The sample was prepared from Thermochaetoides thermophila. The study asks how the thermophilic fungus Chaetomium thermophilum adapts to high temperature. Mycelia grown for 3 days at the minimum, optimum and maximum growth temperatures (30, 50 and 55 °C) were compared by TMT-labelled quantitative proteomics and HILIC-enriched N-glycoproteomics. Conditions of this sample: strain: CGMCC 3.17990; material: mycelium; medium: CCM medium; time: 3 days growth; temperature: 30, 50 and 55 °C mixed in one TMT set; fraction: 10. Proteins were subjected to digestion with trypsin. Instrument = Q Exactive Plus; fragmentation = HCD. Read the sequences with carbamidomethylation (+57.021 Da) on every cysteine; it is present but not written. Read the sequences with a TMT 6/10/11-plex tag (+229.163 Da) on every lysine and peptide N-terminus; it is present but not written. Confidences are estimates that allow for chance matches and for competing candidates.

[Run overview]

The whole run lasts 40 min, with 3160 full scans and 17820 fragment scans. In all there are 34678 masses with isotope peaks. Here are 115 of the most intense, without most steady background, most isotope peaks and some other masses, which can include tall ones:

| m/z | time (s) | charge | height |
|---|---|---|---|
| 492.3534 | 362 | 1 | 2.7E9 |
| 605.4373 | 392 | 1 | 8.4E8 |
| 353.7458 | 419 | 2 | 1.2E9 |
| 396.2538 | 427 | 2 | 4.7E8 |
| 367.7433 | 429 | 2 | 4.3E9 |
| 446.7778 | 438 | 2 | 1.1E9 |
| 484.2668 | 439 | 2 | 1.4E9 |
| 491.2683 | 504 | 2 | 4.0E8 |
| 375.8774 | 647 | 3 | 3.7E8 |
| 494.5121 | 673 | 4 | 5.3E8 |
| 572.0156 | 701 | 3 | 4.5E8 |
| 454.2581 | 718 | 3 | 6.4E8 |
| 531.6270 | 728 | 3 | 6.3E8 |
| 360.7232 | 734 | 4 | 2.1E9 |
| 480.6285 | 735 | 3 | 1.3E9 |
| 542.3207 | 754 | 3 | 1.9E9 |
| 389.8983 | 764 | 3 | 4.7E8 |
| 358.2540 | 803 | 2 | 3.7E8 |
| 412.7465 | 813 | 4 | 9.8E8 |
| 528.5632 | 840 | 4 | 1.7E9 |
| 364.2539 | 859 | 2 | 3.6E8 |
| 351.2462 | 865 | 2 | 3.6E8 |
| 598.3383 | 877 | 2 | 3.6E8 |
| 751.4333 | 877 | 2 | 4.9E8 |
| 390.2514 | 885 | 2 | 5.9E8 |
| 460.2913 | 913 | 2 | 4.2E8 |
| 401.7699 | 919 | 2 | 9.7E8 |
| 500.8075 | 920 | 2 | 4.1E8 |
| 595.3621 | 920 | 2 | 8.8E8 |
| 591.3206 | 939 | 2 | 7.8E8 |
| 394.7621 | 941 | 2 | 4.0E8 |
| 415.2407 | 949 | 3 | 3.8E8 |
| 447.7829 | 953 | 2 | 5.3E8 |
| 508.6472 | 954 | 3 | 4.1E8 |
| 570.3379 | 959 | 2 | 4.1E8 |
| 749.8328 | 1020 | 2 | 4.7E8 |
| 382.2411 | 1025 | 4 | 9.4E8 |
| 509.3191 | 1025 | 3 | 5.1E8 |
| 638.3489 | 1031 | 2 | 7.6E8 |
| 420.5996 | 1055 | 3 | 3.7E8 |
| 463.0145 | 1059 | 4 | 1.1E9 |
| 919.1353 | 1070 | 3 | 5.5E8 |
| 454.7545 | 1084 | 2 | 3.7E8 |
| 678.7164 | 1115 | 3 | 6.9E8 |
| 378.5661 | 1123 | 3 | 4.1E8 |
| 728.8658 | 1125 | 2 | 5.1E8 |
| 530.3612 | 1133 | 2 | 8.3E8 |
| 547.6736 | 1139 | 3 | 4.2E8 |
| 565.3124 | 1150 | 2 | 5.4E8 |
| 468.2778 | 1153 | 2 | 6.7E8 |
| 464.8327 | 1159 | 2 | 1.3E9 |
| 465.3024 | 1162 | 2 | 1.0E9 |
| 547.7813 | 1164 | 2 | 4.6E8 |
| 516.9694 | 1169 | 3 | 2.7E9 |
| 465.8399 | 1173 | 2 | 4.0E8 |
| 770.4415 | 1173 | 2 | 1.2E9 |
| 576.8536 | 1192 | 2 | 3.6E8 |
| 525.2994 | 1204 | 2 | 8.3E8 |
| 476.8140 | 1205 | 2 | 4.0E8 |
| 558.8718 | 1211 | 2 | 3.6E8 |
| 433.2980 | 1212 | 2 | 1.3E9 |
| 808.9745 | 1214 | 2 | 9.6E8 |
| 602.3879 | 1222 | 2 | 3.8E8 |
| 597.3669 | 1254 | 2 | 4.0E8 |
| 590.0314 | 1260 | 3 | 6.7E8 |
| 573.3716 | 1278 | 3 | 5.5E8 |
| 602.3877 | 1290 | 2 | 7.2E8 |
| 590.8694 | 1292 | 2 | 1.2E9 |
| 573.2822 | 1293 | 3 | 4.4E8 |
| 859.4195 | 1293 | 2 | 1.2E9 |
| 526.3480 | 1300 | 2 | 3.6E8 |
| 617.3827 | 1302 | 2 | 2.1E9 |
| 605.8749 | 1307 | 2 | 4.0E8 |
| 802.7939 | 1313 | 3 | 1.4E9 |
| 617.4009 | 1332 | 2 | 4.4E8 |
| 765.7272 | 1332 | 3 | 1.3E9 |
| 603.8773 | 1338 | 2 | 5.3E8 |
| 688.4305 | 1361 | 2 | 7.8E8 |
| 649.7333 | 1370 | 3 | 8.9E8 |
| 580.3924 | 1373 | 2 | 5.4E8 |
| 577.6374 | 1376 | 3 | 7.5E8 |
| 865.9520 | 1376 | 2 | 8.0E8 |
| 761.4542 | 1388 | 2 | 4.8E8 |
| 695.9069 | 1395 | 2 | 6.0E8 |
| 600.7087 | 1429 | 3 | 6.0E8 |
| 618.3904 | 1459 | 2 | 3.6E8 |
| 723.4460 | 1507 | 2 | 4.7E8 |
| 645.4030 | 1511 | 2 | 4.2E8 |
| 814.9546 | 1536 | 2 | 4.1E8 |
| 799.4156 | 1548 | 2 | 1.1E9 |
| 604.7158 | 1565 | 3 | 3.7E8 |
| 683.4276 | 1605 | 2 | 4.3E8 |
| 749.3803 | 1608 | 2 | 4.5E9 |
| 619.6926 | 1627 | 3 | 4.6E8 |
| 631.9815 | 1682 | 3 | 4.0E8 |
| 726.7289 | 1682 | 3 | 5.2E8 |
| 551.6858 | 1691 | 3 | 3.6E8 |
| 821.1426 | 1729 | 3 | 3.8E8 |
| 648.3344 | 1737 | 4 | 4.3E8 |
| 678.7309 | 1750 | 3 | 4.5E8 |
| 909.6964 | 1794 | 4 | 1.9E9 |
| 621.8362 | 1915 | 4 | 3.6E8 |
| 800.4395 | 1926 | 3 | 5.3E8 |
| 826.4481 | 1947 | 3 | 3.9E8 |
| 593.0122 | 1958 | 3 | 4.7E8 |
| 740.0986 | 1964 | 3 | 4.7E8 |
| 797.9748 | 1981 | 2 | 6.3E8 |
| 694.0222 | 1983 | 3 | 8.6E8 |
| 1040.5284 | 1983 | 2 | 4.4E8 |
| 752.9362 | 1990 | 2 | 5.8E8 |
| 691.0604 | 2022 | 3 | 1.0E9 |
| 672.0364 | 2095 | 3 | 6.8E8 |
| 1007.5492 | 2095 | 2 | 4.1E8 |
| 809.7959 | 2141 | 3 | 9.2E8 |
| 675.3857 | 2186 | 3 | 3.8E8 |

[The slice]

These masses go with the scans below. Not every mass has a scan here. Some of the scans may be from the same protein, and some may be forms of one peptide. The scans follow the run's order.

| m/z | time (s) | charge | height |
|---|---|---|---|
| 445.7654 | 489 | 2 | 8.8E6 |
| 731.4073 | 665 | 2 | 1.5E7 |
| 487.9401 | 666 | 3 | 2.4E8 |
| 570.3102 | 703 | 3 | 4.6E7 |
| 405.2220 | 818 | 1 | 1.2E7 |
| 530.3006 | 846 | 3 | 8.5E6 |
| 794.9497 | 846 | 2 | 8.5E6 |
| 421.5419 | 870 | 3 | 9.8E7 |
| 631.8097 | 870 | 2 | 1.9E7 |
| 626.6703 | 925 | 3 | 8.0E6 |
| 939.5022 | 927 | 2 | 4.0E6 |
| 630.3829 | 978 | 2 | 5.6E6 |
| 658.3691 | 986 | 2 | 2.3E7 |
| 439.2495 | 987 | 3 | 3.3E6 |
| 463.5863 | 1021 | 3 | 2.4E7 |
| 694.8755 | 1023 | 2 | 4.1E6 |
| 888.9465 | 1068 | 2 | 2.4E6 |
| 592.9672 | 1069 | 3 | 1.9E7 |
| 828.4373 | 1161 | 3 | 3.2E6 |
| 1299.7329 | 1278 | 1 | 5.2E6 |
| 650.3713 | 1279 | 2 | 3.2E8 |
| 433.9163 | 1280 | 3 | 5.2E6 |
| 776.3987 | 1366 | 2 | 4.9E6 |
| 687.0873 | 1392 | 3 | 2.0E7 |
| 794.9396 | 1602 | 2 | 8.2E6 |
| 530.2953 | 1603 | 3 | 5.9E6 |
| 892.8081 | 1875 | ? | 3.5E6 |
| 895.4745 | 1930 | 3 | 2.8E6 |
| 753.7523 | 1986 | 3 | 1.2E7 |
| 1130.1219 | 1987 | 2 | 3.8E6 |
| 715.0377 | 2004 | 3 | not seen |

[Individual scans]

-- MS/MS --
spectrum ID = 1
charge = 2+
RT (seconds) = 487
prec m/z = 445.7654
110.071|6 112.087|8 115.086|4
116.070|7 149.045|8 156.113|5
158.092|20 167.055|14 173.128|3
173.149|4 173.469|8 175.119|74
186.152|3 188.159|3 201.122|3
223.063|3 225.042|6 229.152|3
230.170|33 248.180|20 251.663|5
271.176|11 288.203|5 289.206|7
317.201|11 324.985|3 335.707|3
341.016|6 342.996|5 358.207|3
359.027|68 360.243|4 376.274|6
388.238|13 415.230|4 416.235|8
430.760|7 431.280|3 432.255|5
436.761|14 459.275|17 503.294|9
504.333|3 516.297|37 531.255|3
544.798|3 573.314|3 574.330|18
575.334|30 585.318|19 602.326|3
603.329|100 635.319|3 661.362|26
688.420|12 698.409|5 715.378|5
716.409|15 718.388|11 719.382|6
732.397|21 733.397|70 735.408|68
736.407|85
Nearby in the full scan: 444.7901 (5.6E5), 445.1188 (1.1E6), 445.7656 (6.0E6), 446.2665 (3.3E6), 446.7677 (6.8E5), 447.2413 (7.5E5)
Rank 1: SAAGSLR
Est. probability: 99%
Protein: Palmitoyltransferase (CTHT_0022030, G0S400, Chaetomium thermophilum)
Ions assigned:
- R-17 immonium, 112.087
- y1-17, 158.092
- y1, 175.119
- tag ion, 230.170
- y2-17, 271.176
- y2, 288.203
- a1, 289.206
- b1, 317.201
- y3-17, 358.207
- a2, 360.243
- b2, 388.238
- y4-17, 415.230
- a3, 431.280
- y4, 432.255
- prec-18(2+), 436.761
- b3, 459.275
- y5, 503.294
- b4, 516.297
- y6, 574.330
- a5, 575.334
- b5-18, 585.318
- b5, 603.329
- a6, 688.420
- b6, 716.409

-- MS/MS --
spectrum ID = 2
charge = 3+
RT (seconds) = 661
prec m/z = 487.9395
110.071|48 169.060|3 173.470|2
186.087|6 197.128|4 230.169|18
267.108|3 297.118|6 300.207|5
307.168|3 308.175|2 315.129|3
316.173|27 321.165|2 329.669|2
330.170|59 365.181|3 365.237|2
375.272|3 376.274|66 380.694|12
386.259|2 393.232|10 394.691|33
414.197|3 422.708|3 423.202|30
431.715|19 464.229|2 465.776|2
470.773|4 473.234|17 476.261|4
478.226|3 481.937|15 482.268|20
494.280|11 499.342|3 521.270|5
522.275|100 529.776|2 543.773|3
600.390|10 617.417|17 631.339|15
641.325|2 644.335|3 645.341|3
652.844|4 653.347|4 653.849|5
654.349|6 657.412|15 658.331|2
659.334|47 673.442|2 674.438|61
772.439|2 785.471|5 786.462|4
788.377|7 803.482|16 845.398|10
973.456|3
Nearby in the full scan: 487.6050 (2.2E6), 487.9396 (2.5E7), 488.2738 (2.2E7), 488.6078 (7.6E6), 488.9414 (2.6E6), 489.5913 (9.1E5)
Rank 1: YEHEGQLK
Est. probability: 99%
Protein: fumarate reductase (NADH) (CTHT_0054940, G0SBV6, Chaetomium thermophilum)
Ions assigned:
- H immonium, 110.071
- GQ internal, 186.087
- tag ion, 230.169
- EH internal, 267.108
- EGQ-18 internal, 297.118
- EGQ internal, 315.129
- b3-18(2+), 321.165
- b3(2+), 330.170
- a1, 365.237
- y1, 376.274
- b1, 393.232
- b4(2+), 394.691
- b5-18(2+), 414.197
- b5(2+), 423.202
- y6(2+), 470.773
- b6-18(2+), 478.226
- prec-18(3+), 481.937
- prec-17(3+), 482.268
- a2, 494.280
- b2, 522.275
- b7(2+), 543.773
- y3-17, 600.390
- y3, 617.417
- a3, 631.339
- b3-18, 641.325
- y4-17, 657.412
- b3, 659.334
- y4, 674.438
- y5-18, 785.471
- b4, 788.377
- y5, 803.482
- b5, 845.398
- b6, 973.456

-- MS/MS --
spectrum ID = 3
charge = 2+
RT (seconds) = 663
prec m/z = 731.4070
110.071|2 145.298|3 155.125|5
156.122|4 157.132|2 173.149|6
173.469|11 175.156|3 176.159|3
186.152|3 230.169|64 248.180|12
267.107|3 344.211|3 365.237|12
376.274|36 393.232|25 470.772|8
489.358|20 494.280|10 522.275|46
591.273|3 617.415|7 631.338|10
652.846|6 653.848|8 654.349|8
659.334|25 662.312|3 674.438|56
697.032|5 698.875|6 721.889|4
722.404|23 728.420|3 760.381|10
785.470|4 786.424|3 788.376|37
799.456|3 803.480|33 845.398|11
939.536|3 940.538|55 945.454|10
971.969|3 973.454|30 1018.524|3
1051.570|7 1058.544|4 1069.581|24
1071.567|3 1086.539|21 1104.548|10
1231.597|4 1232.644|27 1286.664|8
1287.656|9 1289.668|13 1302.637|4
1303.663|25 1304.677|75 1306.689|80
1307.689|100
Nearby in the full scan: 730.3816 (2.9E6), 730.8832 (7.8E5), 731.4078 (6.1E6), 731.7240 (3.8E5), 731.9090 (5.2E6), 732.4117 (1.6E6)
Same neutral mass as scan 2, at another charge and at about the same time. Shared peaks include that scan's b4, b5, b6, y1, y3, y4, y5 and y6(2+).
Rank 1: YEHEGQLK
Est. probability: 99%
Protein: fumarate reductase (NADH) (CTHT_0054940, G0SBV6, Chaetomium thermophilum)
Ions assigned:
- H immonium, 110.071
- tag ion, 230.169
- EH internal, 267.107
- a1, 365.237
- y1, 376.274
- b1, 393.232
- y6(2+), 470.772
- y2, 489.358
- a2, 494.280
- b2, 522.275
- y3, 617.415
- a3, 631.338
- b3, 659.334
- y4, 674.438
- prec-18(2+), 722.404
- a4, 760.381
- y5-18, 785.470
- b4, 788.376
- y5, 803.480
- b5, 845.398
- y6, 940.538
- a6, 945.454
- b6, 973.454
- y7-18, 1051.570
- a7, 1058.544
- y7, 1069.581
- b7, 1086.539

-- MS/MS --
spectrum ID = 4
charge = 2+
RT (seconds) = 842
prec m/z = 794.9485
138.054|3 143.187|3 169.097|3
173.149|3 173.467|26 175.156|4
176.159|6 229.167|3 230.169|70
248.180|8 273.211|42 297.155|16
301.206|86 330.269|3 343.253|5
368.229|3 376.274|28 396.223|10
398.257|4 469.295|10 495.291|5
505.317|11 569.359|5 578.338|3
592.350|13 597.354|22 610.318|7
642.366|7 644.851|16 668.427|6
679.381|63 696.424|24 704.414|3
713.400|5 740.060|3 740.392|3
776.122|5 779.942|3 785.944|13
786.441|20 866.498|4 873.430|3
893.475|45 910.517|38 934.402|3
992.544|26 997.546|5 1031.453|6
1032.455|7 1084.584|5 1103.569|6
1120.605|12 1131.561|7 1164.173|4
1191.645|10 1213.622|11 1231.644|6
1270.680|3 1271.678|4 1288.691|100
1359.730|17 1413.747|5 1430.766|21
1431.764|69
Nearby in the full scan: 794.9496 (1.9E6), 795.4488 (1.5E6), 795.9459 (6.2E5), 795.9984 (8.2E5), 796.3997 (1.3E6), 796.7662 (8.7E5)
Rank 1: APAQVVDSSEK
Est. probability: 99%
Protein: BTB domain-containing protein (CTHT_0050450, G0SD17, Chaetomium thermophilum)
Ions assigned:
- PA internal, 169.097
- tag ion, 230.169
- a1, 273.211
- PAQ internal, 297.155
- b1, 301.206
- y1, 376.274
- PAQV internal, 396.223
- b2, 398.257
- b3, 469.295
- PAQVV internal, 495.291
- y2, 505.317
- a4, 569.359
- y3, 592.350
- b4, 597.354
- PAQVVD internal, 610.318
- y10(2+), 644.851
- a5, 668.427
- y4, 679.381
- b5, 696.424
- prec-18(2+), 785.944
- prec-17(2+), 786.441
- y6, 893.475
- b7, 910.517
- y7, 992.544
- b8, 997.546
- b9, 1084.584
- y8-17, 1103.569
- y8, 1120.605
- y9, 1191.645
- b10, 1213.622
- y10-18, 1270.680
- y10-18 isotope, 1271.678
- y10, 1288.691

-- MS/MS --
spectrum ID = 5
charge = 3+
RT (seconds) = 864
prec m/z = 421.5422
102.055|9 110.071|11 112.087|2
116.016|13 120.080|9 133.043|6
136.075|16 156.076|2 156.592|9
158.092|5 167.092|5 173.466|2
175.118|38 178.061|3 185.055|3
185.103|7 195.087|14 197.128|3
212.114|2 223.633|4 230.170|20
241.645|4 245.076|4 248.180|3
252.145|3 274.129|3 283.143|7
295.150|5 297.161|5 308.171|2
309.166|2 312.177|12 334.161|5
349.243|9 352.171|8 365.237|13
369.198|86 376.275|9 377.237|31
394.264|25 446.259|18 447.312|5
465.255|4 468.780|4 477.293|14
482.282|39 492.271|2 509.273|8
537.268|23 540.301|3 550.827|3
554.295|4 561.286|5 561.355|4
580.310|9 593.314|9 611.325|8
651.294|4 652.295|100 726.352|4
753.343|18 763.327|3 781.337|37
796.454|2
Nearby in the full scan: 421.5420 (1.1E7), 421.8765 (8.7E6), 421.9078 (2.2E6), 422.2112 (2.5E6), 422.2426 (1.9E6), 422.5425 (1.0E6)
Rank 1: FCDELGHR
Est. probability: 99%
Protein: fumarate reductase (NADH) (CTHT_0054940, G0SBV6, Chaetomium thermophilum)
Ions assigned:
- E immonium, 102.055
- H immonium, 110.071
- R-17 immonium, 112.087
- F immonium, 120.080
- C(cam) immonium, 133.043
- y2(2+), 156.592
- y1-17, 158.092
- GH-28 internal, 167.092
- y1, 175.118
- y3(2+), 185.103
- GH internal, 195.087
- tag ion, 230.170
- y4(2+), 241.645
- DE internal, 245.076
- y2-17, 295.150
- y5-18(2+), 297.161
- LGH internal, 308.171
- y2, 312.177
- a1, 349.243
- y3-17, 352.171
- y3, 369.198
- b1, 377.237
- y4-17, 465.255
- y4, 482.282
- a2, 509.273
- b2, 537.268
- y5-18, 593.314
- y5, 611.325
- b3, 652.295
- y6, 726.352
- a4, 753.343
- b4-18, 763.327
- b4, 781.337

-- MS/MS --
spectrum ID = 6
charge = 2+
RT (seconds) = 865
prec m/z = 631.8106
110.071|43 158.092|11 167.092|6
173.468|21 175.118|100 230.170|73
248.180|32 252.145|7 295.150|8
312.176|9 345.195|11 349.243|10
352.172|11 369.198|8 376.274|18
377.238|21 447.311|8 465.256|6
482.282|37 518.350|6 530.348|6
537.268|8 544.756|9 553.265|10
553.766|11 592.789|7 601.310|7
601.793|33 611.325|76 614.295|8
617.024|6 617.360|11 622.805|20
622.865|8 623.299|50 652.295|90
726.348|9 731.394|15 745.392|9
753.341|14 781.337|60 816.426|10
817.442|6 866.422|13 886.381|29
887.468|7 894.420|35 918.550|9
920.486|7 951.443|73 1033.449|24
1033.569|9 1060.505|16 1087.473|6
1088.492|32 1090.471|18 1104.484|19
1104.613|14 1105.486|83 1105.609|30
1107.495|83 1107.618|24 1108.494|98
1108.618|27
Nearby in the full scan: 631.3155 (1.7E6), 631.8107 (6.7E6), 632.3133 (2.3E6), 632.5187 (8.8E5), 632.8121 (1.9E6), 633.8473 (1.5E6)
The same neutral mass as scan 5, at another charge and at about the same time. Shared peaks include that scan's b3, b4, y1, y2, y3, y4, y5 and y6.
Rank 1: FCDELGHR
Est. probability: 99%
Protein: fumarate reductase (NADH) (CTHT_0054940, G0SBV6, Chaetomium thermophilum)
Ions assigned:
- H immonium, 110.071
- y1-17, 158.092
- y1, 175.118
- tag ion, 230.170
- y2-17, 295.150
- y2, 312.176
- a1, 349.243
- y3-17, 352.172
- y3, 369.198
- b1, 377.238
- y4-17, 465.256
- y4, 482.282
- b2, 537.268
- b7(2+), 544.756
- y5, 611.325
- prec-18(2+), 622.805
- prec-17(2+), 623.299
- b3, 652.295
- y6, 726.348
- a4, 753.341
- b4, 781.337
- a5, 866.422
- y7, 886.381
- b5, 894.420
- b6, 951.443
- a7, 1060.505
- b7, 1088.492

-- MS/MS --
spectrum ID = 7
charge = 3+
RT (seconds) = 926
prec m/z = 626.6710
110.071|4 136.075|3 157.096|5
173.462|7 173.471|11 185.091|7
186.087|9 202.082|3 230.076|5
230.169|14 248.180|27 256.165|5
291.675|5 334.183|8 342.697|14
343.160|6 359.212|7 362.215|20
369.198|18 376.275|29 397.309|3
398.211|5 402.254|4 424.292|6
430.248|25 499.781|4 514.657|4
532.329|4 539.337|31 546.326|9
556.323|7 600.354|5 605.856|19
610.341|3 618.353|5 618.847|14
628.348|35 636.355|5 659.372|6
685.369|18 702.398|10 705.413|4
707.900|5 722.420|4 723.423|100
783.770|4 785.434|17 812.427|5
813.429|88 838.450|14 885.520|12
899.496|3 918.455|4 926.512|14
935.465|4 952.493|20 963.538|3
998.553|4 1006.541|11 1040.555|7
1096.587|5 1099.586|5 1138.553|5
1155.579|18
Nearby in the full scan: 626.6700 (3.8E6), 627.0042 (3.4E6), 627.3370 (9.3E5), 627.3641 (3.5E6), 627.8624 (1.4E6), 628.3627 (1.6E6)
Rank 1: EAPTGQINDPSYK
Est. probability: 99%
Protein: Uncharacterized protein (CTHT_0021380, G0S3I5, Chaetomium thermophilum)
Ions assigned:
- Y immonium, 136.075
- PS-28 internal, 157.096
- PS internal, 185.091
- GQ internal, 186.087
- ND-28 internal, 202.082
- ND internal, 230.076
- tag ion, 230.169
- IND internal, 343.160
- b1, 359.212
- y4(2+), 362.215
- y1, 376.275
- a2, 402.254
- b2, 430.248
- y2, 539.337
- a4, 600.354
- b4-18, 610.341
- b4, 628.348
- b5, 685.369
- y4-18, 705.413
- y4, 723.423
- a6, 785.434
- b6, 813.429
- y5, 838.450
- b7, 926.512
- y6-17, 935.465
- y6, 952.493
- b8, 1040.555
- b9-17, 1138.553
- b9, 1155.579

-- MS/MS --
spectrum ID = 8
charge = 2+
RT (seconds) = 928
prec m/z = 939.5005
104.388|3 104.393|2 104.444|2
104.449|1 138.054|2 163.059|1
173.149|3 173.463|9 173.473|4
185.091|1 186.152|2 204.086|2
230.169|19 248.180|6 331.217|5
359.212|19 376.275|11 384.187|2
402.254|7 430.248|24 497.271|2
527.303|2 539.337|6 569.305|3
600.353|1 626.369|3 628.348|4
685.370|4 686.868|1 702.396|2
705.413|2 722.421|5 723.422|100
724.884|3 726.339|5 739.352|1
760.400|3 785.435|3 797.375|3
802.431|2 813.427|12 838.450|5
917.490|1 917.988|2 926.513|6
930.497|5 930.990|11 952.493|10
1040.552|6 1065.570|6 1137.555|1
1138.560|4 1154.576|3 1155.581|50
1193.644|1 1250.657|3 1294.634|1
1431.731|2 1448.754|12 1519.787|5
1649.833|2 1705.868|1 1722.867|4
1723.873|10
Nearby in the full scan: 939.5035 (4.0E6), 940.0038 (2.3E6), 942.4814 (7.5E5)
Same neutral mass as scan 7, at another charge and at about the same time. Recurring here: that scan's b7, b8, b9, y1, y2, y4, y5 and y6.
Rank 1: EAPTGQINDPSYK
Est. probability: 99%
Protein: Uncharacterized protein (CTHT_0021380, G0S3I5, Chaetomium thermophilum)
Ions assigned:
- PS internal, 185.091
- tag ion, 230.169
- a1, 331.217
- b1, 359.212
- y1, 376.275
- PTGQ internal, 384.187
- a2, 402.254
- b2, 430.248
- PTGQI internal, 497.271
- b3, 527.303
- y2, 539.337
- a4, 600.353
- y3, 626.369
- b4, 628.348
- b5, 685.370
- y4-18, 705.413
- y4, 723.422
- y11(2+), 724.884
- y12(2+), 760.400
- a6, 785.435
- b6, 813.427
- y5, 838.450
- b7, 926.513
- prec-18(2+), 930.497
- prec-17(2+), 930.990
- y6, 952.493
- b8, 1040.552
- y7, 1065.570
- b9-17, 1138.560
- b9, 1155.581
- y9, 1250.657
- y11-17, 1431.731
- y11, 1448.754
- y12, 1519.787

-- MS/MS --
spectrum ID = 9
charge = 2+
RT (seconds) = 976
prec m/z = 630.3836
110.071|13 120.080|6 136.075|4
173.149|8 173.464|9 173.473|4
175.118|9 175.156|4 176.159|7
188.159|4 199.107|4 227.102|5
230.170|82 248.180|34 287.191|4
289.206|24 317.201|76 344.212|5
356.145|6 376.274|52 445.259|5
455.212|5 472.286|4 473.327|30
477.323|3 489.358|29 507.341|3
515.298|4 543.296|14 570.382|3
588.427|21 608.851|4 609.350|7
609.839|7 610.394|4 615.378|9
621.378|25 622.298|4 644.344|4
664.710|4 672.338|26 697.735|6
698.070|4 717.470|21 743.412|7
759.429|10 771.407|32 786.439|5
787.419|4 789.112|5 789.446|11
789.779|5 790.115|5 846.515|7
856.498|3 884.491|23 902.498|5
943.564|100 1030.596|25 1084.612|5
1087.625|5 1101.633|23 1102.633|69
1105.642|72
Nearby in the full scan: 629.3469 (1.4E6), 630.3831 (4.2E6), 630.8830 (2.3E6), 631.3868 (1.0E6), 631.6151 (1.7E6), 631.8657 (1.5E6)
Rank 1: SPEEVIK
Est. probability: 99%
Protein: Uncharacterized protein (CTHT_0005740, G0RY80, Chaetomium thermophilum)
Ions assigned:
- PE-28 internal, 199.107
- PE internal, 227.102
- tag ion, 230.170
- a1, 289.206
- b1, 317.201
- PEE internal, 356.145
- y1, 376.274
- PEEV internal, 455.212
- y6(2+), 472.286
- y2, 489.358
- a3, 515.298
- b3, 543.296
- y3, 588.427
- prec-18(2+), 621.378
- a4, 644.344
- b4, 672.338
- y4, 717.470
- a5, 743.412
- b5, 771.407
- y5, 846.515
- a6, 856.498
- b6, 884.491
- y6, 943.564

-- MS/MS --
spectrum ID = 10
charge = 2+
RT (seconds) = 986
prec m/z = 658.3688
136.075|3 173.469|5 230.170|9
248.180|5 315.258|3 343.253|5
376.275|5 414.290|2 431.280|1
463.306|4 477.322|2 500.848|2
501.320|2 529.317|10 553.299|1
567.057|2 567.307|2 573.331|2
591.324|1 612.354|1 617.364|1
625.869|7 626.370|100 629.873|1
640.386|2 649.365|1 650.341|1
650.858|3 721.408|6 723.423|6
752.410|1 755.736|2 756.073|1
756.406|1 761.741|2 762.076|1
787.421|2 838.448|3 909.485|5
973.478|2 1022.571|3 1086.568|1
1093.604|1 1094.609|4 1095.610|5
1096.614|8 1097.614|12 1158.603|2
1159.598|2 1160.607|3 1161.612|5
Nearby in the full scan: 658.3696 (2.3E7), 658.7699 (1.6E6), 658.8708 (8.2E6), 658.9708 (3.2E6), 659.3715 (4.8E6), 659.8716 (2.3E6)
Rank 1: LADM(ox)YTK
Est. probability: 99%
Protein: Isovaleryl-CoA dehydrogenase-like protein (CTHT_0013310, G0S1E5, Chaetomium thermophilum)
Ions assigned:
- Y immonium, 136.075
- tag ion, 230.170
- a1, 315.258
- b1, 343.253
- y1, 376.275
- b2, 414.290
- y2, 477.322
- a3, 501.320
- b3, 529.317
- b4-64, 612.354
- prec-64(2+), 626.370
- y3, 640.386
- prec-18(2+), 649.365
- y4-64, 723.423
- y4, 787.421
- y5-64, 838.448
- y6-64, 909.485
- y6, 973.478

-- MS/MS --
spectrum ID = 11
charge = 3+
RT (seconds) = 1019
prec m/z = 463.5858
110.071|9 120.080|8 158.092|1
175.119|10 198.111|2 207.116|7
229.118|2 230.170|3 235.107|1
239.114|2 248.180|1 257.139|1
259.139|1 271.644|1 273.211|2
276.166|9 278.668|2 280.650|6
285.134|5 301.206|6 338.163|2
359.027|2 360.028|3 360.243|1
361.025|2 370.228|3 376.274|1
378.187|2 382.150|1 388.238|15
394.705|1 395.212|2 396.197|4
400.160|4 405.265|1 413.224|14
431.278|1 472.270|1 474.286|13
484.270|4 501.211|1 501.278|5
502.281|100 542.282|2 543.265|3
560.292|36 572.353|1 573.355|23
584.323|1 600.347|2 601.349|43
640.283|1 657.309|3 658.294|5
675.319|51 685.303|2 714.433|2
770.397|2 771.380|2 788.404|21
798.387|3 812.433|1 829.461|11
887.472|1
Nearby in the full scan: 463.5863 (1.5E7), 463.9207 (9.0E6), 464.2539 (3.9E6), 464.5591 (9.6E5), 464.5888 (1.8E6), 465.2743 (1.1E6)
Rank 1: ASNVLDFHTR
Est. probability: 99%
Protein: fumarate reductase (NADH) (CTHT_0054940, G0SBV6, Chaetomium thermophilum)
Ions assigned:
- H immonium, 110.071
- F immonium, 120.080
- y1-17, 158.092
- y1, 175.119
- y3-18(2+), 198.111
- y3(2+), 207.116
- LD internal, 229.118
- tag ion, 230.170
- HT internal, 239.114
- FH-28 internal, 257.139
- y2-17, 259.139
- y4-18(2+), 271.644
- a1, 273.211
- y2, 276.166
- y4(2+), 280.650
- FH internal, 285.134
- b1, 301.206
- y5(2+), 338.163
- a2, 360.243
- b2-18, 370.228
- b2, 388.238
- y6(2+), 394.705
- y3-18, 395.212
- y3-17, 396.197
- DFH internal, 400.160
- y3, 413.224
- a3, 474.286
- b3-18, 484.270
- DFHT internal, 501.211
- b3, 502.281
- y4-18, 542.282
- y4-17, 543.265
- y4, 560.292
- a4, 573.355
- b4-17, 584.323
- b4, 601.349
- y5-18, 657.309
- y5-17, 658.294
- y5, 675.319
- b5, 714.433
- y6-18, 770.397
- y6-17, 771.380
- y6, 788.404
- b6-17, 812.433
- b6, 829.461
- y7, 887.472

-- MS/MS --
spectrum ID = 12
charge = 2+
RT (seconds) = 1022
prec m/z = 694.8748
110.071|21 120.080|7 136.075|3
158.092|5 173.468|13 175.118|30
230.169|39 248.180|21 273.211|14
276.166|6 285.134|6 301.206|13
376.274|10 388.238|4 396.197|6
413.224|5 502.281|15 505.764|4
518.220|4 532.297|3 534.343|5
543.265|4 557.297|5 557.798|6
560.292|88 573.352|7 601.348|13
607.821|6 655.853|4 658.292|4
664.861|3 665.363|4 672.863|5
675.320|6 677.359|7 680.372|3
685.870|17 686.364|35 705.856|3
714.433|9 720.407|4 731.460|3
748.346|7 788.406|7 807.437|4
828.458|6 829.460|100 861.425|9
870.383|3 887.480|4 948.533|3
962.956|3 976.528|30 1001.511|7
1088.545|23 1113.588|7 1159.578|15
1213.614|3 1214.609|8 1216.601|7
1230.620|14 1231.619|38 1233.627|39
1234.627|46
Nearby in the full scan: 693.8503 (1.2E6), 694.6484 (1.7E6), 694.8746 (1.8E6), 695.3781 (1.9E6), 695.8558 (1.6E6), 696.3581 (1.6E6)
Same neutral mass as scan 11, at another charge and at about the same time. Recurring here: that scan's b5, b6, y1, y2, y3, y4, y5 and y6.
Rank 1: ASNVLDFHTR
Est. probability: 99%
Protein: fumarate reductase (NADH) (CTHT_0054940, G0SBV6, Chaetomium thermophilum)
Ions assigned:
- H immonium, 110.071
- F immonium, 120.080
- y1-17, 158.092
- y1, 175.118
- tag ion, 230.169
- a1, 273.211
- y2, 276.166
- FH internal, 285.134
- b1, 301.206
- b2, 388.238
- y3-17, 396.197
- y3, 413.224
- b3, 502.281
- y4-17, 543.265
- b8(2+), 557.297
- b8(2+) isotope, 557.798
- y4, 560.292
- a4, 573.352
- b4, 601.348
- b9(2+), 607.821
- y5-17, 658.292
- y5, 675.320
- prec-18(2+), 685.870
- prec-17(2+), 686.364
- b5, 714.433
- y6, 788.406
- b6, 829.460
- a7, 948.533
- b7, 976.528
- y8, 1001.511
- y9, 1088.545
- b8, 1113.588

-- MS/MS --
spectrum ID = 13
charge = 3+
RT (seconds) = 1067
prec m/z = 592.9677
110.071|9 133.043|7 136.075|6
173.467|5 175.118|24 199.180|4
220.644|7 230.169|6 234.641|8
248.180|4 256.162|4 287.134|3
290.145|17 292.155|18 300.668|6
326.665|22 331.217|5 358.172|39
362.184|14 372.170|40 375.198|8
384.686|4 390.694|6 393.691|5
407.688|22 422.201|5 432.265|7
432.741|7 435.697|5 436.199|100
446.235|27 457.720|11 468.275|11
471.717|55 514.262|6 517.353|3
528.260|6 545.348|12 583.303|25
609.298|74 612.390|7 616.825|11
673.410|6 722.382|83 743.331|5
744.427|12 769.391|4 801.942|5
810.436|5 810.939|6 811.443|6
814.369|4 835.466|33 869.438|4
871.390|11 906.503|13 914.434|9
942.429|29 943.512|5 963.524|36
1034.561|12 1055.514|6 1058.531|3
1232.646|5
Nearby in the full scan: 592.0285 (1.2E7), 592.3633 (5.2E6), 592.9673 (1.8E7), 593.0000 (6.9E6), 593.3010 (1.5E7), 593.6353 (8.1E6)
Rank 1: THDCAGAILYAAER
Est. probability: 99%
Protein: Isovaleryl-CoA dehydrogenase-like protein (CTHT_0013310, G0S1E5, Chaetomium thermophilum)
Ions assigned:
- H immonium, 110.071
- C(cam) immonium, 133.043
- Y immonium, 136.075
- y1, 175.118
- tag ion, 230.169
- b2(2+), 234.641
- y2-17, 287.134
- b3(2+), 292.155
- b1, 331.217
- y3-17, 358.172
- b4(2+), 372.170
- y3, 375.198
- b5(2+), 407.688
- b6(2+), 436.199
- y4, 446.235
- b2, 468.275
- b7(2+), 471.717
- b8(2+), 528.260
- b3, 583.303
- y5, 609.298
- y6, 722.382
- b4, 743.331
- b5, 814.369
- y7, 835.466
- b6, 871.390
- y8, 906.503
- a7, 914.434
- b7, 942.429
- y9, 963.524
- y10, 1034.561
- b8, 1055.514

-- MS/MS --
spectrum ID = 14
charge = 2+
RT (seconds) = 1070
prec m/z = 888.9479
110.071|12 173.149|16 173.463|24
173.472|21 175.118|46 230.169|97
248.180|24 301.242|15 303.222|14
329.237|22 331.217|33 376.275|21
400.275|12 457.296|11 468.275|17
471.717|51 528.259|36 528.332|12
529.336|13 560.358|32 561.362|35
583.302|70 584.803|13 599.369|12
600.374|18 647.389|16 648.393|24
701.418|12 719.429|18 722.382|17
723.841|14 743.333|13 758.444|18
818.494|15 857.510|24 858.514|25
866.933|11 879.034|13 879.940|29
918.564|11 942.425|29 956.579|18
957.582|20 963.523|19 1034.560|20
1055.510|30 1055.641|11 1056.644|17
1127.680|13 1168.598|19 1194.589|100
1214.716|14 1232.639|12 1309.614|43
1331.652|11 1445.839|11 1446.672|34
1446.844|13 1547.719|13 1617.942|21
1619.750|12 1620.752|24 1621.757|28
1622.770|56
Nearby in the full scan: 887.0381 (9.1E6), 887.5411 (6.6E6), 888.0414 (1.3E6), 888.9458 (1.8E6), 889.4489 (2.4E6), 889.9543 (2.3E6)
The same neutral mass as scan 13, in a different charge state and at about the same time. Recurring here: scan 13's b7, b7(2+), b8, b8(2+), y1, y6, y9 and y10.
Rank 1: THDCAGAILYAAER
Est. probability: 99%
Protein: Isovaleryl-CoA dehydrogenase-like protein (CTHT_0013310, G0S1E5, Chaetomium thermophilum)
Ions assigned:
- H immonium, 110.071
- y1, 175.118
- tag ion, 230.169
- a1, 303.222
- b1, 331.217
- b2, 468.275
- b7(2+), 471.717
- b8(2+), 528.259
- b3, 583.302
- b9(2+), 584.803
- y6, 722.382
- y13(2+), 723.841
- b4, 743.333
- prec-18(2+), 879.940
- b7, 942.425
- y9, 963.523
- y10, 1034.560
- b8, 1055.510
- b9, 1168.598
- y11, 1194.589
- y12, 1309.614
- b10, 1331.652
- y13, 1446.672

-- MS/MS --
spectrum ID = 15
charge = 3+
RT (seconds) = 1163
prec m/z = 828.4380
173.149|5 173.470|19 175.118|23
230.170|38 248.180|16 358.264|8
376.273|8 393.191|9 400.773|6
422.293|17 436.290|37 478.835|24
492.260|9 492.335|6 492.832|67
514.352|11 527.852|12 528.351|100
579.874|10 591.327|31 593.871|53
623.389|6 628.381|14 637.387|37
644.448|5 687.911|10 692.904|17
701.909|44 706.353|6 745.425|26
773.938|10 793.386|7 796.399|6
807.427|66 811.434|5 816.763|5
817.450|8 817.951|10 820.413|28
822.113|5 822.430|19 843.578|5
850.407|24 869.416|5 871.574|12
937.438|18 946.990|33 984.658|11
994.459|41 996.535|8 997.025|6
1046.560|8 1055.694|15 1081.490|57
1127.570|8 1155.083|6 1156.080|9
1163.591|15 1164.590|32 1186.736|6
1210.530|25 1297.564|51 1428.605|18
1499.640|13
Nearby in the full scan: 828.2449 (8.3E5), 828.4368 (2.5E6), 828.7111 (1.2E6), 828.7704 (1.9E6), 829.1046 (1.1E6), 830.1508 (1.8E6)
Rank 1: no peptide assigned

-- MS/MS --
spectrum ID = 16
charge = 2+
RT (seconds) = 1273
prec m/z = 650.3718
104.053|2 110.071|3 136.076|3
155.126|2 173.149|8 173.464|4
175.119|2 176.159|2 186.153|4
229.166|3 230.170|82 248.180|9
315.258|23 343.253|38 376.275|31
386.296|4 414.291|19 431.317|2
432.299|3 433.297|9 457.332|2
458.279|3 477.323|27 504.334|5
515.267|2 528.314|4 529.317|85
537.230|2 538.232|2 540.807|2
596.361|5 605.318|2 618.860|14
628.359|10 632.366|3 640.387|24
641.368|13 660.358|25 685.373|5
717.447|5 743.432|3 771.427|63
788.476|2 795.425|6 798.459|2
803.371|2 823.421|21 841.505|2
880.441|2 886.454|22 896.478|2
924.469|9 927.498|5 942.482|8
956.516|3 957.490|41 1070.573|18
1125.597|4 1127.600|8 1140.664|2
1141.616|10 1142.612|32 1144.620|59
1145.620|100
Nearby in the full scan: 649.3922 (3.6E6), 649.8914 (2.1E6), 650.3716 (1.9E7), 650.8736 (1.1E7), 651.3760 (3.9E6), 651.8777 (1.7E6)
Compared with scan 10, the neutral mass is about 15.99 Da lighter. The peaks in common include scan 10's b1, b2, b3, y1, y2 and y3. Moved by the same mass: that scan's y4 to 771.427, y6 to 957.490.
Rank 1: LADMYTK
Est. probability: 99%
Protein: Isovaleryl-CoA dehydrogenase-like protein (CTHT_0013310, G0S1E5, Chaetomium thermophilum)
Ions assigned:
- M immonium, 104.053
- Y immonium, 136.076
- tag ion, 230.170
- a1, 315.258
- b1, 343.253
- y1, 376.275
- a2, 386.296
- b2, 414.291
- y2, 477.323
- b3, 529.317
- a4, 632.366
- y3, 640.387
- prec-18(2+), 641.368
- b4, 660.358
- y4, 771.427
- a5, 795.425
- b5, 823.421
- y5, 886.454
- a6, 896.478
- b6, 924.469
- y6, 957.490

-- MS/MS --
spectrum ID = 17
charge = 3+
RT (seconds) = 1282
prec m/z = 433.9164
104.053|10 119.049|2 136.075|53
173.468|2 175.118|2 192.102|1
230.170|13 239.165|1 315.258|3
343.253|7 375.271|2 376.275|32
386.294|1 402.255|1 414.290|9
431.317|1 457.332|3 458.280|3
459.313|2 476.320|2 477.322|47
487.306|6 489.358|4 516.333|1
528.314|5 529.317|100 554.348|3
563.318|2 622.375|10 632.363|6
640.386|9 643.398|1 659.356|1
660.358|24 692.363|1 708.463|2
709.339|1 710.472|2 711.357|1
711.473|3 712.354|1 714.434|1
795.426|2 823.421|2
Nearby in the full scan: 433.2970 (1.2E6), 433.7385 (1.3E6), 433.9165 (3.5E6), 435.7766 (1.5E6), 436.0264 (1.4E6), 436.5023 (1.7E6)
The same neutral mass as scan 16, at another charge and at about the same time. Shared peaks include scan 16's b1, b2, b3, b4, b5, y1, y2 and y3.
Rank 1: LADMYTK
Est. probability: 99%
Protein: Isovaleryl-CoA dehydrogenase-like protein (CTHT_0013310, G0S1E5, Chaetomium thermophilum)
Ions assigned:
- M immonium, 104.053
- Y immonium, 136.075
- tag ion, 230.170
- y2(2+), 239.165
- a1, 315.258
- b1, 343.253
- y1, 376.275
- a2, 386.294
- b2, 414.290
- y2-18, 459.313
- y2, 477.322
- b3, 529.317
- y3-18, 622.375
- a4, 632.363
- y3, 640.386
- b4, 660.358
- a5, 795.426
- b5, 823.421

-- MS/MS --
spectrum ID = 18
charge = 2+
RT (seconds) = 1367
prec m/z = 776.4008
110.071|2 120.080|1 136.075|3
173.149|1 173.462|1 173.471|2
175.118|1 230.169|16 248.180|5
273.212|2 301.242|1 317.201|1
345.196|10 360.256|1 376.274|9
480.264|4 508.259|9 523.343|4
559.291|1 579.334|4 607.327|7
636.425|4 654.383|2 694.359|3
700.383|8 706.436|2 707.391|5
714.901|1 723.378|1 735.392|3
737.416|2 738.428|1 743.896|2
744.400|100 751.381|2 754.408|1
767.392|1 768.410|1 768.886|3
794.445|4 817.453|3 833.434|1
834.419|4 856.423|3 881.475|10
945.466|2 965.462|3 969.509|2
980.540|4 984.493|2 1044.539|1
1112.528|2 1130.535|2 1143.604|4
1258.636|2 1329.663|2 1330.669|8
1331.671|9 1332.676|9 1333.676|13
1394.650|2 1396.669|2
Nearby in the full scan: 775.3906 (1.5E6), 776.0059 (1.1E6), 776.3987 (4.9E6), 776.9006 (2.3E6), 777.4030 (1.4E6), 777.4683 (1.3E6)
Rank 1: DYVSGM(ox)MFK
Est. probability: 95%
Protein: fumarate reductase (NADH) (CTHT_0054940, G0SBV6, Chaetomium thermophilum)
Ions assigned:
- F immonium, 120.080
- Y immonium, 136.075
- tag ion, 230.169
- a1, 317.201
- b1, 345.196
- y1, 376.274
- a2, 480.264
- b2, 508.259
- y2, 523.343
- a3, 579.334
- b3, 607.327
- y3, 654.383
- b4, 694.359
- y4-64, 737.416
- prec-64(2+), 744.400
- b5, 751.381
- prec-18(2+), 767.392
- y5-64, 794.445
- b6-64, 834.419
- y6-64, 881.475
- y6, 945.466
- b7-64, 965.462
- y7-64, 980.540
- y7, 1044.539
- b8-64, 1112.528
- y8-64, 1143.604

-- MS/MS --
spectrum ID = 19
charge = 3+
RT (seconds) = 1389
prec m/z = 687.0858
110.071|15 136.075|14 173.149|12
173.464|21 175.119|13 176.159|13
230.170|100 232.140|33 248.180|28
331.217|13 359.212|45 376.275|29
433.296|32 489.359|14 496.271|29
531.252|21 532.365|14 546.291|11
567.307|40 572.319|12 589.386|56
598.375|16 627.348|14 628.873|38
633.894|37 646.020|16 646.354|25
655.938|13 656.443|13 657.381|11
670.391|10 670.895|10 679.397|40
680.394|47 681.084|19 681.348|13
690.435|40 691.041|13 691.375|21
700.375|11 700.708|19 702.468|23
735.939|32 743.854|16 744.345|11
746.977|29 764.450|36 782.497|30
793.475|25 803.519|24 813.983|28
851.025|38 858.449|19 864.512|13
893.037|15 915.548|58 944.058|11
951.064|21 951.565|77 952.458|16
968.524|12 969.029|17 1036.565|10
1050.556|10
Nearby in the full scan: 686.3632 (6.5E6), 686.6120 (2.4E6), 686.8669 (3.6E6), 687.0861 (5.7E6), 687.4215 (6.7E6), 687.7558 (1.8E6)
Rank 1: not identified

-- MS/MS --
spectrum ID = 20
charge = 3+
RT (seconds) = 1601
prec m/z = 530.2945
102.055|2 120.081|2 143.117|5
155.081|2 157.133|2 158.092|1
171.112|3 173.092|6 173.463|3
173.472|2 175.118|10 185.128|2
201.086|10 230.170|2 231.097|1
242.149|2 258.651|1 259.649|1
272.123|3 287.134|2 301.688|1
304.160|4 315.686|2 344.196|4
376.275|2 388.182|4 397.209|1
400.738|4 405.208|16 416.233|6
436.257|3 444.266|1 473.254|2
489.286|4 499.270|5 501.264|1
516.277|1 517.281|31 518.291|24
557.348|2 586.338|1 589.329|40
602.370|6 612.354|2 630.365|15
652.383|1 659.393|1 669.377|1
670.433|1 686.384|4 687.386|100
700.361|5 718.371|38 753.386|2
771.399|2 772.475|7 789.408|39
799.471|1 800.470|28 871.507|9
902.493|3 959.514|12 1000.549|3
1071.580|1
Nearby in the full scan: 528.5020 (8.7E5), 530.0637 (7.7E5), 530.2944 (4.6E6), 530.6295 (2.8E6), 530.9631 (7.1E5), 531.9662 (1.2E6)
Rank 1: GETIGLAEALTER
Est. probability: 99%
Protein: Uncharacterized protein (CTHT_0005740, G0RY80, Chaetomium thermophilum)
Ions assigned:
- E immonium, 102.055
- IG-28 internal, 143.117
- LA-28 internal, 157.133
- y1-17, 158.092
- IG internal, 171.112
- AE-28 internal, 173.092
- y1, 175.118
- LA internal, 185.128
- AE internal, 201.086
- tag ion, 230.170
- ET internal, 231.097
- GLA internal, 242.149
- y4(2+), 259.649
- AEA internal, 272.123
- y2-17, 287.134
- y2, 304.160
- y3-17, 388.182
- y3, 405.208
- b2, 416.233
- a3, 489.286
- b3-18, 499.270
- y4-17, 501.264
- b3, 517.281
- y4, 518.291
- y5, 589.329
- a4, 602.370
- b4-18, 612.354
- b4, 630.365
- a5, 659.393
- b5-18, 669.377
- b5, 687.386
- y6-18, 700.361
- y6, 718.371
- y7-18, 771.399
- a6, 772.475
- y7, 789.408
- b6, 800.470
- b7, 871.507
- y8, 902.493
- y9, 959.514
- b8, 1000.549
- b9, 1071.580

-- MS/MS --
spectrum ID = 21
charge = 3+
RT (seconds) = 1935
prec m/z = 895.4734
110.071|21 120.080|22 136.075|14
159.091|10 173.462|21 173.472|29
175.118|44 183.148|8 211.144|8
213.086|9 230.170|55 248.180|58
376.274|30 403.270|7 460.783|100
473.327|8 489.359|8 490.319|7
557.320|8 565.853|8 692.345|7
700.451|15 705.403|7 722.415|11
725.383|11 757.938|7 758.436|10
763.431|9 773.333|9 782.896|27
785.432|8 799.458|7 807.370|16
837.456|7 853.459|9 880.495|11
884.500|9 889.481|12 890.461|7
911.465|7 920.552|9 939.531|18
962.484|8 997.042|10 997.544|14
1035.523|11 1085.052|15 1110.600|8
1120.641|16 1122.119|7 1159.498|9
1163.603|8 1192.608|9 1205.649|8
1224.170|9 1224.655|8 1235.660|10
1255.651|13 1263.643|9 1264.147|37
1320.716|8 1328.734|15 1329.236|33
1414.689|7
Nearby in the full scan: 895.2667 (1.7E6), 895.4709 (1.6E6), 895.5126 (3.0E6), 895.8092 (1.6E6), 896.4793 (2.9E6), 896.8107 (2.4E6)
Rank 1: AFEDDVAKDDSLGTFVLLDR
Est. probability: 90%
Protein: Calcineurin-like phosphoesterase domain-containing protein (CTHT_0066020, G0SGE4, Chaetomium thermophilum)
Ions assigned:
- F immonium, 120.080
- y1, 175.118
- tag ion, 230.170
- b4, 692.345
- b9(2+), 725.383
- b10(2+), 782.896
- b5, 807.370
- b13(2+), 911.465
- y15(2+), 939.531
- y16(2+), 997.042
- y16(2+) isotope, 997.544
- b15(2+), 1035.523
- b16(2+), 1085.052
- y10, 1120.641
- y19(2+), 1192.608
- y11, 1235.660
- b19(2+), 1255.651

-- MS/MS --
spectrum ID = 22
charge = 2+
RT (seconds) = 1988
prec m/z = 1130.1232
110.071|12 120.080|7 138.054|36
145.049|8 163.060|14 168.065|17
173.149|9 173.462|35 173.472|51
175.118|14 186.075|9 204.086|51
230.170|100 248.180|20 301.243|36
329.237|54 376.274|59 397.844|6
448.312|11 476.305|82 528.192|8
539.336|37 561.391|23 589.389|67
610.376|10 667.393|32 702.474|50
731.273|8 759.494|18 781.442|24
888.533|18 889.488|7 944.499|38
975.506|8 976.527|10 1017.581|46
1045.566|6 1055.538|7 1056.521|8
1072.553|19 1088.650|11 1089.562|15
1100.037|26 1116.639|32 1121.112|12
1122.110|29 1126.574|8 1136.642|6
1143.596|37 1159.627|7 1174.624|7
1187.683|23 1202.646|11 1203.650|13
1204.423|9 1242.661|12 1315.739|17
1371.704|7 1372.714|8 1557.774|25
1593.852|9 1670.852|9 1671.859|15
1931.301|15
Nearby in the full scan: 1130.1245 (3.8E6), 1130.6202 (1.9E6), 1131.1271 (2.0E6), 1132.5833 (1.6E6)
Rank 1: VFILGEEVAQYNGAYK
Est. probability: 99%
Protein: Pyruvate dehydrogenase E1 component subunit beta, mitochondrial (CTHT_0006350, G0RYE0, Chaetomium thermophilum)
Ions assigned:
- F immonium, 120.080
- tag ion, 230.170
- a1, 301.243
- b1, 329.237
- y1, 376.274
- a2, 448.312
- b2, 476.305
- y2, 539.336
- a3, 561.391
- b3, 589.389
- y3, 610.376
- y4, 667.393
- b4, 702.474
- b5, 759.494
- y5, 781.442
- b6, 888.533
- y6, 944.499
- b7, 1017.581
- y7-17, 1055.538
- y7, 1072.553
- a8, 1088.650
- b8, 1116.639
- prec-18(2+), 1121.112
- y8-17, 1126.574
- y8, 1143.596
- b9, 1187.683
- y9, 1242.661
- b10, 1315.739
- y10, 1371.704
- y10 isotope, 1372.714
- y12, 1557.774
- y13, 1670.852
- y13 isotope, 1671.859

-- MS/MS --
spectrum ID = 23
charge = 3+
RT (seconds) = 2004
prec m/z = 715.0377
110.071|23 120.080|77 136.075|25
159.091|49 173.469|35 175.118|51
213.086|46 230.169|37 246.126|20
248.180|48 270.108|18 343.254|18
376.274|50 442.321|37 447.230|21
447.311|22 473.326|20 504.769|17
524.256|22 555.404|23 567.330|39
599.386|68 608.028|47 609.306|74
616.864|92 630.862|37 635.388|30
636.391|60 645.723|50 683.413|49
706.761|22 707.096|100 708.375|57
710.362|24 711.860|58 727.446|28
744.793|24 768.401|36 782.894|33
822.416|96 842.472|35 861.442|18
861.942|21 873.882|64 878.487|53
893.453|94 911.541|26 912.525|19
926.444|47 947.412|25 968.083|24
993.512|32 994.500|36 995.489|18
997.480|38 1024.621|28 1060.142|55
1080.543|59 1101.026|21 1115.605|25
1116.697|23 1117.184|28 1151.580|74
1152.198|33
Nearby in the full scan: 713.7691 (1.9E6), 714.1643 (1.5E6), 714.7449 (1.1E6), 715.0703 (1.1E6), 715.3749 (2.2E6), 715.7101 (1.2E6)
Rank 1: YTDVNAVASDGWYLLAR
Est. probability: 99%
Protein: Tetratricopeptide repeat protein 1 (CTHT_0023040, G0S4P3, Chaetomium thermophilum)
Ions assigned:
- Y immonium, 136.075
- W immonium, 159.091
- y1, 175.118
- tag ion, 230.169
- b3, 609.306
- y5, 635.388
- b4, 708.375
- b5, 822.416
- y7, 878.487
- b6, 893.453
- y8, 993.512
- y9, 1080.543
- y10, 1151.580

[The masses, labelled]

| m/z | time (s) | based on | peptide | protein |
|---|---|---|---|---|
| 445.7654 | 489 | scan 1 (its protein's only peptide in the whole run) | SAAGSLR | Palmitoyltransferase (G0S400) (rests on one peptide) |
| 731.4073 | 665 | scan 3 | YEHEGQLK | fumarate reductase (NADH) (G0SBV6) |
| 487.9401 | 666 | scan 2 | YEHEGQLK | fumarate reductase (NADH) (G0SBV6) |
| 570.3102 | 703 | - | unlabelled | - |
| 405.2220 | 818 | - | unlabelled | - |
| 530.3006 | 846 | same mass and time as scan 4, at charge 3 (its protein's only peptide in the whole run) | APAQVVDSSEK | BTB domain-containing protein (G0SD17) (rests on one peptide) |
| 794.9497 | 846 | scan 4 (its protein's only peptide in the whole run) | APAQVVDSSEK | BTB domain-containing protein (G0SD17) (rests on one peptide) |
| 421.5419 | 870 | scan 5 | FCDELGHR | fumarate reductase (NADH) (G0SBV6) |
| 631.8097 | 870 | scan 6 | FCDELGHR | fumarate reductase (NADH) (G0SBV6) |
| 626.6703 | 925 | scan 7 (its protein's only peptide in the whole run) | EAPTGQINDPSYK | Uncharacterized protein (G0S3I5) (rests on one peptide) |
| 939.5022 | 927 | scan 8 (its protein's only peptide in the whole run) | EAPTGQINDPSYK | Uncharacterized protein (G0S3I5) (rests on one peptide) |
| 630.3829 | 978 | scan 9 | SPEEVIK | Uncharacterized protein (G0RY80) |
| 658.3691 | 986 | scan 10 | LADM(ox)YTK | Isovaleryl-CoA dehydrogenase-like protein (G0S1E5) |
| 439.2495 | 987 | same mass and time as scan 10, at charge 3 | LADM(ox)YTK | Isovaleryl-CoA dehydrogenase-like protein (G0S1E5) |
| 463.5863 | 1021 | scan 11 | ASNVLDFHTR | fumarate reductase (NADH) (G0SBV6) |
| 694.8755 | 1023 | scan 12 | ASNVLDFHTR | fumarate reductase (NADH) (G0SBV6) |
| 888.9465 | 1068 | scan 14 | THDCAGAILYAAER | Isovaleryl-CoA dehydrogenase-like protein (G0S1E5) |
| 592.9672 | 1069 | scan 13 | THDCAGAILYAAER | Isovaleryl-CoA dehydrogenase-like protein (G0S1E5) |
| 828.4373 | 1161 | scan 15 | unlabelled | - |
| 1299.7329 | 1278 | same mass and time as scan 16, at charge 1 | LADMYTK | Isovaleryl-CoA dehydrogenase-like protein (G0S1E5) |
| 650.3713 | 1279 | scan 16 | LADMYTK | Isovaleryl-CoA dehydrogenase-like protein (G0S1E5) |
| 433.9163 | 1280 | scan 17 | LADMYTK | Isovaleryl-CoA dehydrogenase-like protein (G0S1E5) |
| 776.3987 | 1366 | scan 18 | DYVSGM(ox)MFK | fumarate reductase (NADH) (G0SBV6) |
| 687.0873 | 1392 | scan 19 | unlabelled | - |
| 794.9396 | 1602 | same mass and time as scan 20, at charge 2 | GETIGLAEALTER | Uncharacterized protein (G0RY80) |
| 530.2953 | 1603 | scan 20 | GETIGLAEALTER | Uncharacterized protein (G0RY80) |
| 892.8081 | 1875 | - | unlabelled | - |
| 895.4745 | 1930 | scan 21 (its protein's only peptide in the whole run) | AFEDDVAKDDSLGTFVLLDR | Calcineurin-like phosphoesterase domain-containing protein (G0SGE4) (rests on one peptide) |
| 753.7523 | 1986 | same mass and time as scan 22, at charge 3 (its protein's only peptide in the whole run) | VFILGEEVAQYNGAYK | CTHT_0006350 (rests on one peptide) |
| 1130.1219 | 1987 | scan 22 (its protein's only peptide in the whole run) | VFILGEEVAQYNGAYK | CTHT_0006350 (rests on one peptide) |
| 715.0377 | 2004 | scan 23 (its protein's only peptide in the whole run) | YTDVNAVASDGWYLLAR | Tetratricopeptide repeat protein 1 (G0S4P3) (rests on one peptide) |

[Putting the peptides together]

- Scans 2, 3, 5, 6, 11, 12 and 18: 4 peptides of fumarate reductase (NADH) (CTHT_0054940, G0SBV6, Chaetomium thermophilum). These scans cover residues 177-184, 286-302 and 319-328 of its 624 residues.
- Scans 9 and 20: 2 peptides of Uncharacterized protein (CTHT_0005740, G0RY80, Chaetomium thermophilum). These scans cover residues 150-162 and 317-323 of its 424 residues.
- Scans 10, 13, 14, 16 and 17: 2 peptides of Isovaleryl-CoA dehydrogenase-like protein (CTHT_0013310, G0S1E5, Chaetomium thermophilum). These scans cover residues 337-343 and 366-379 of its 439 residues.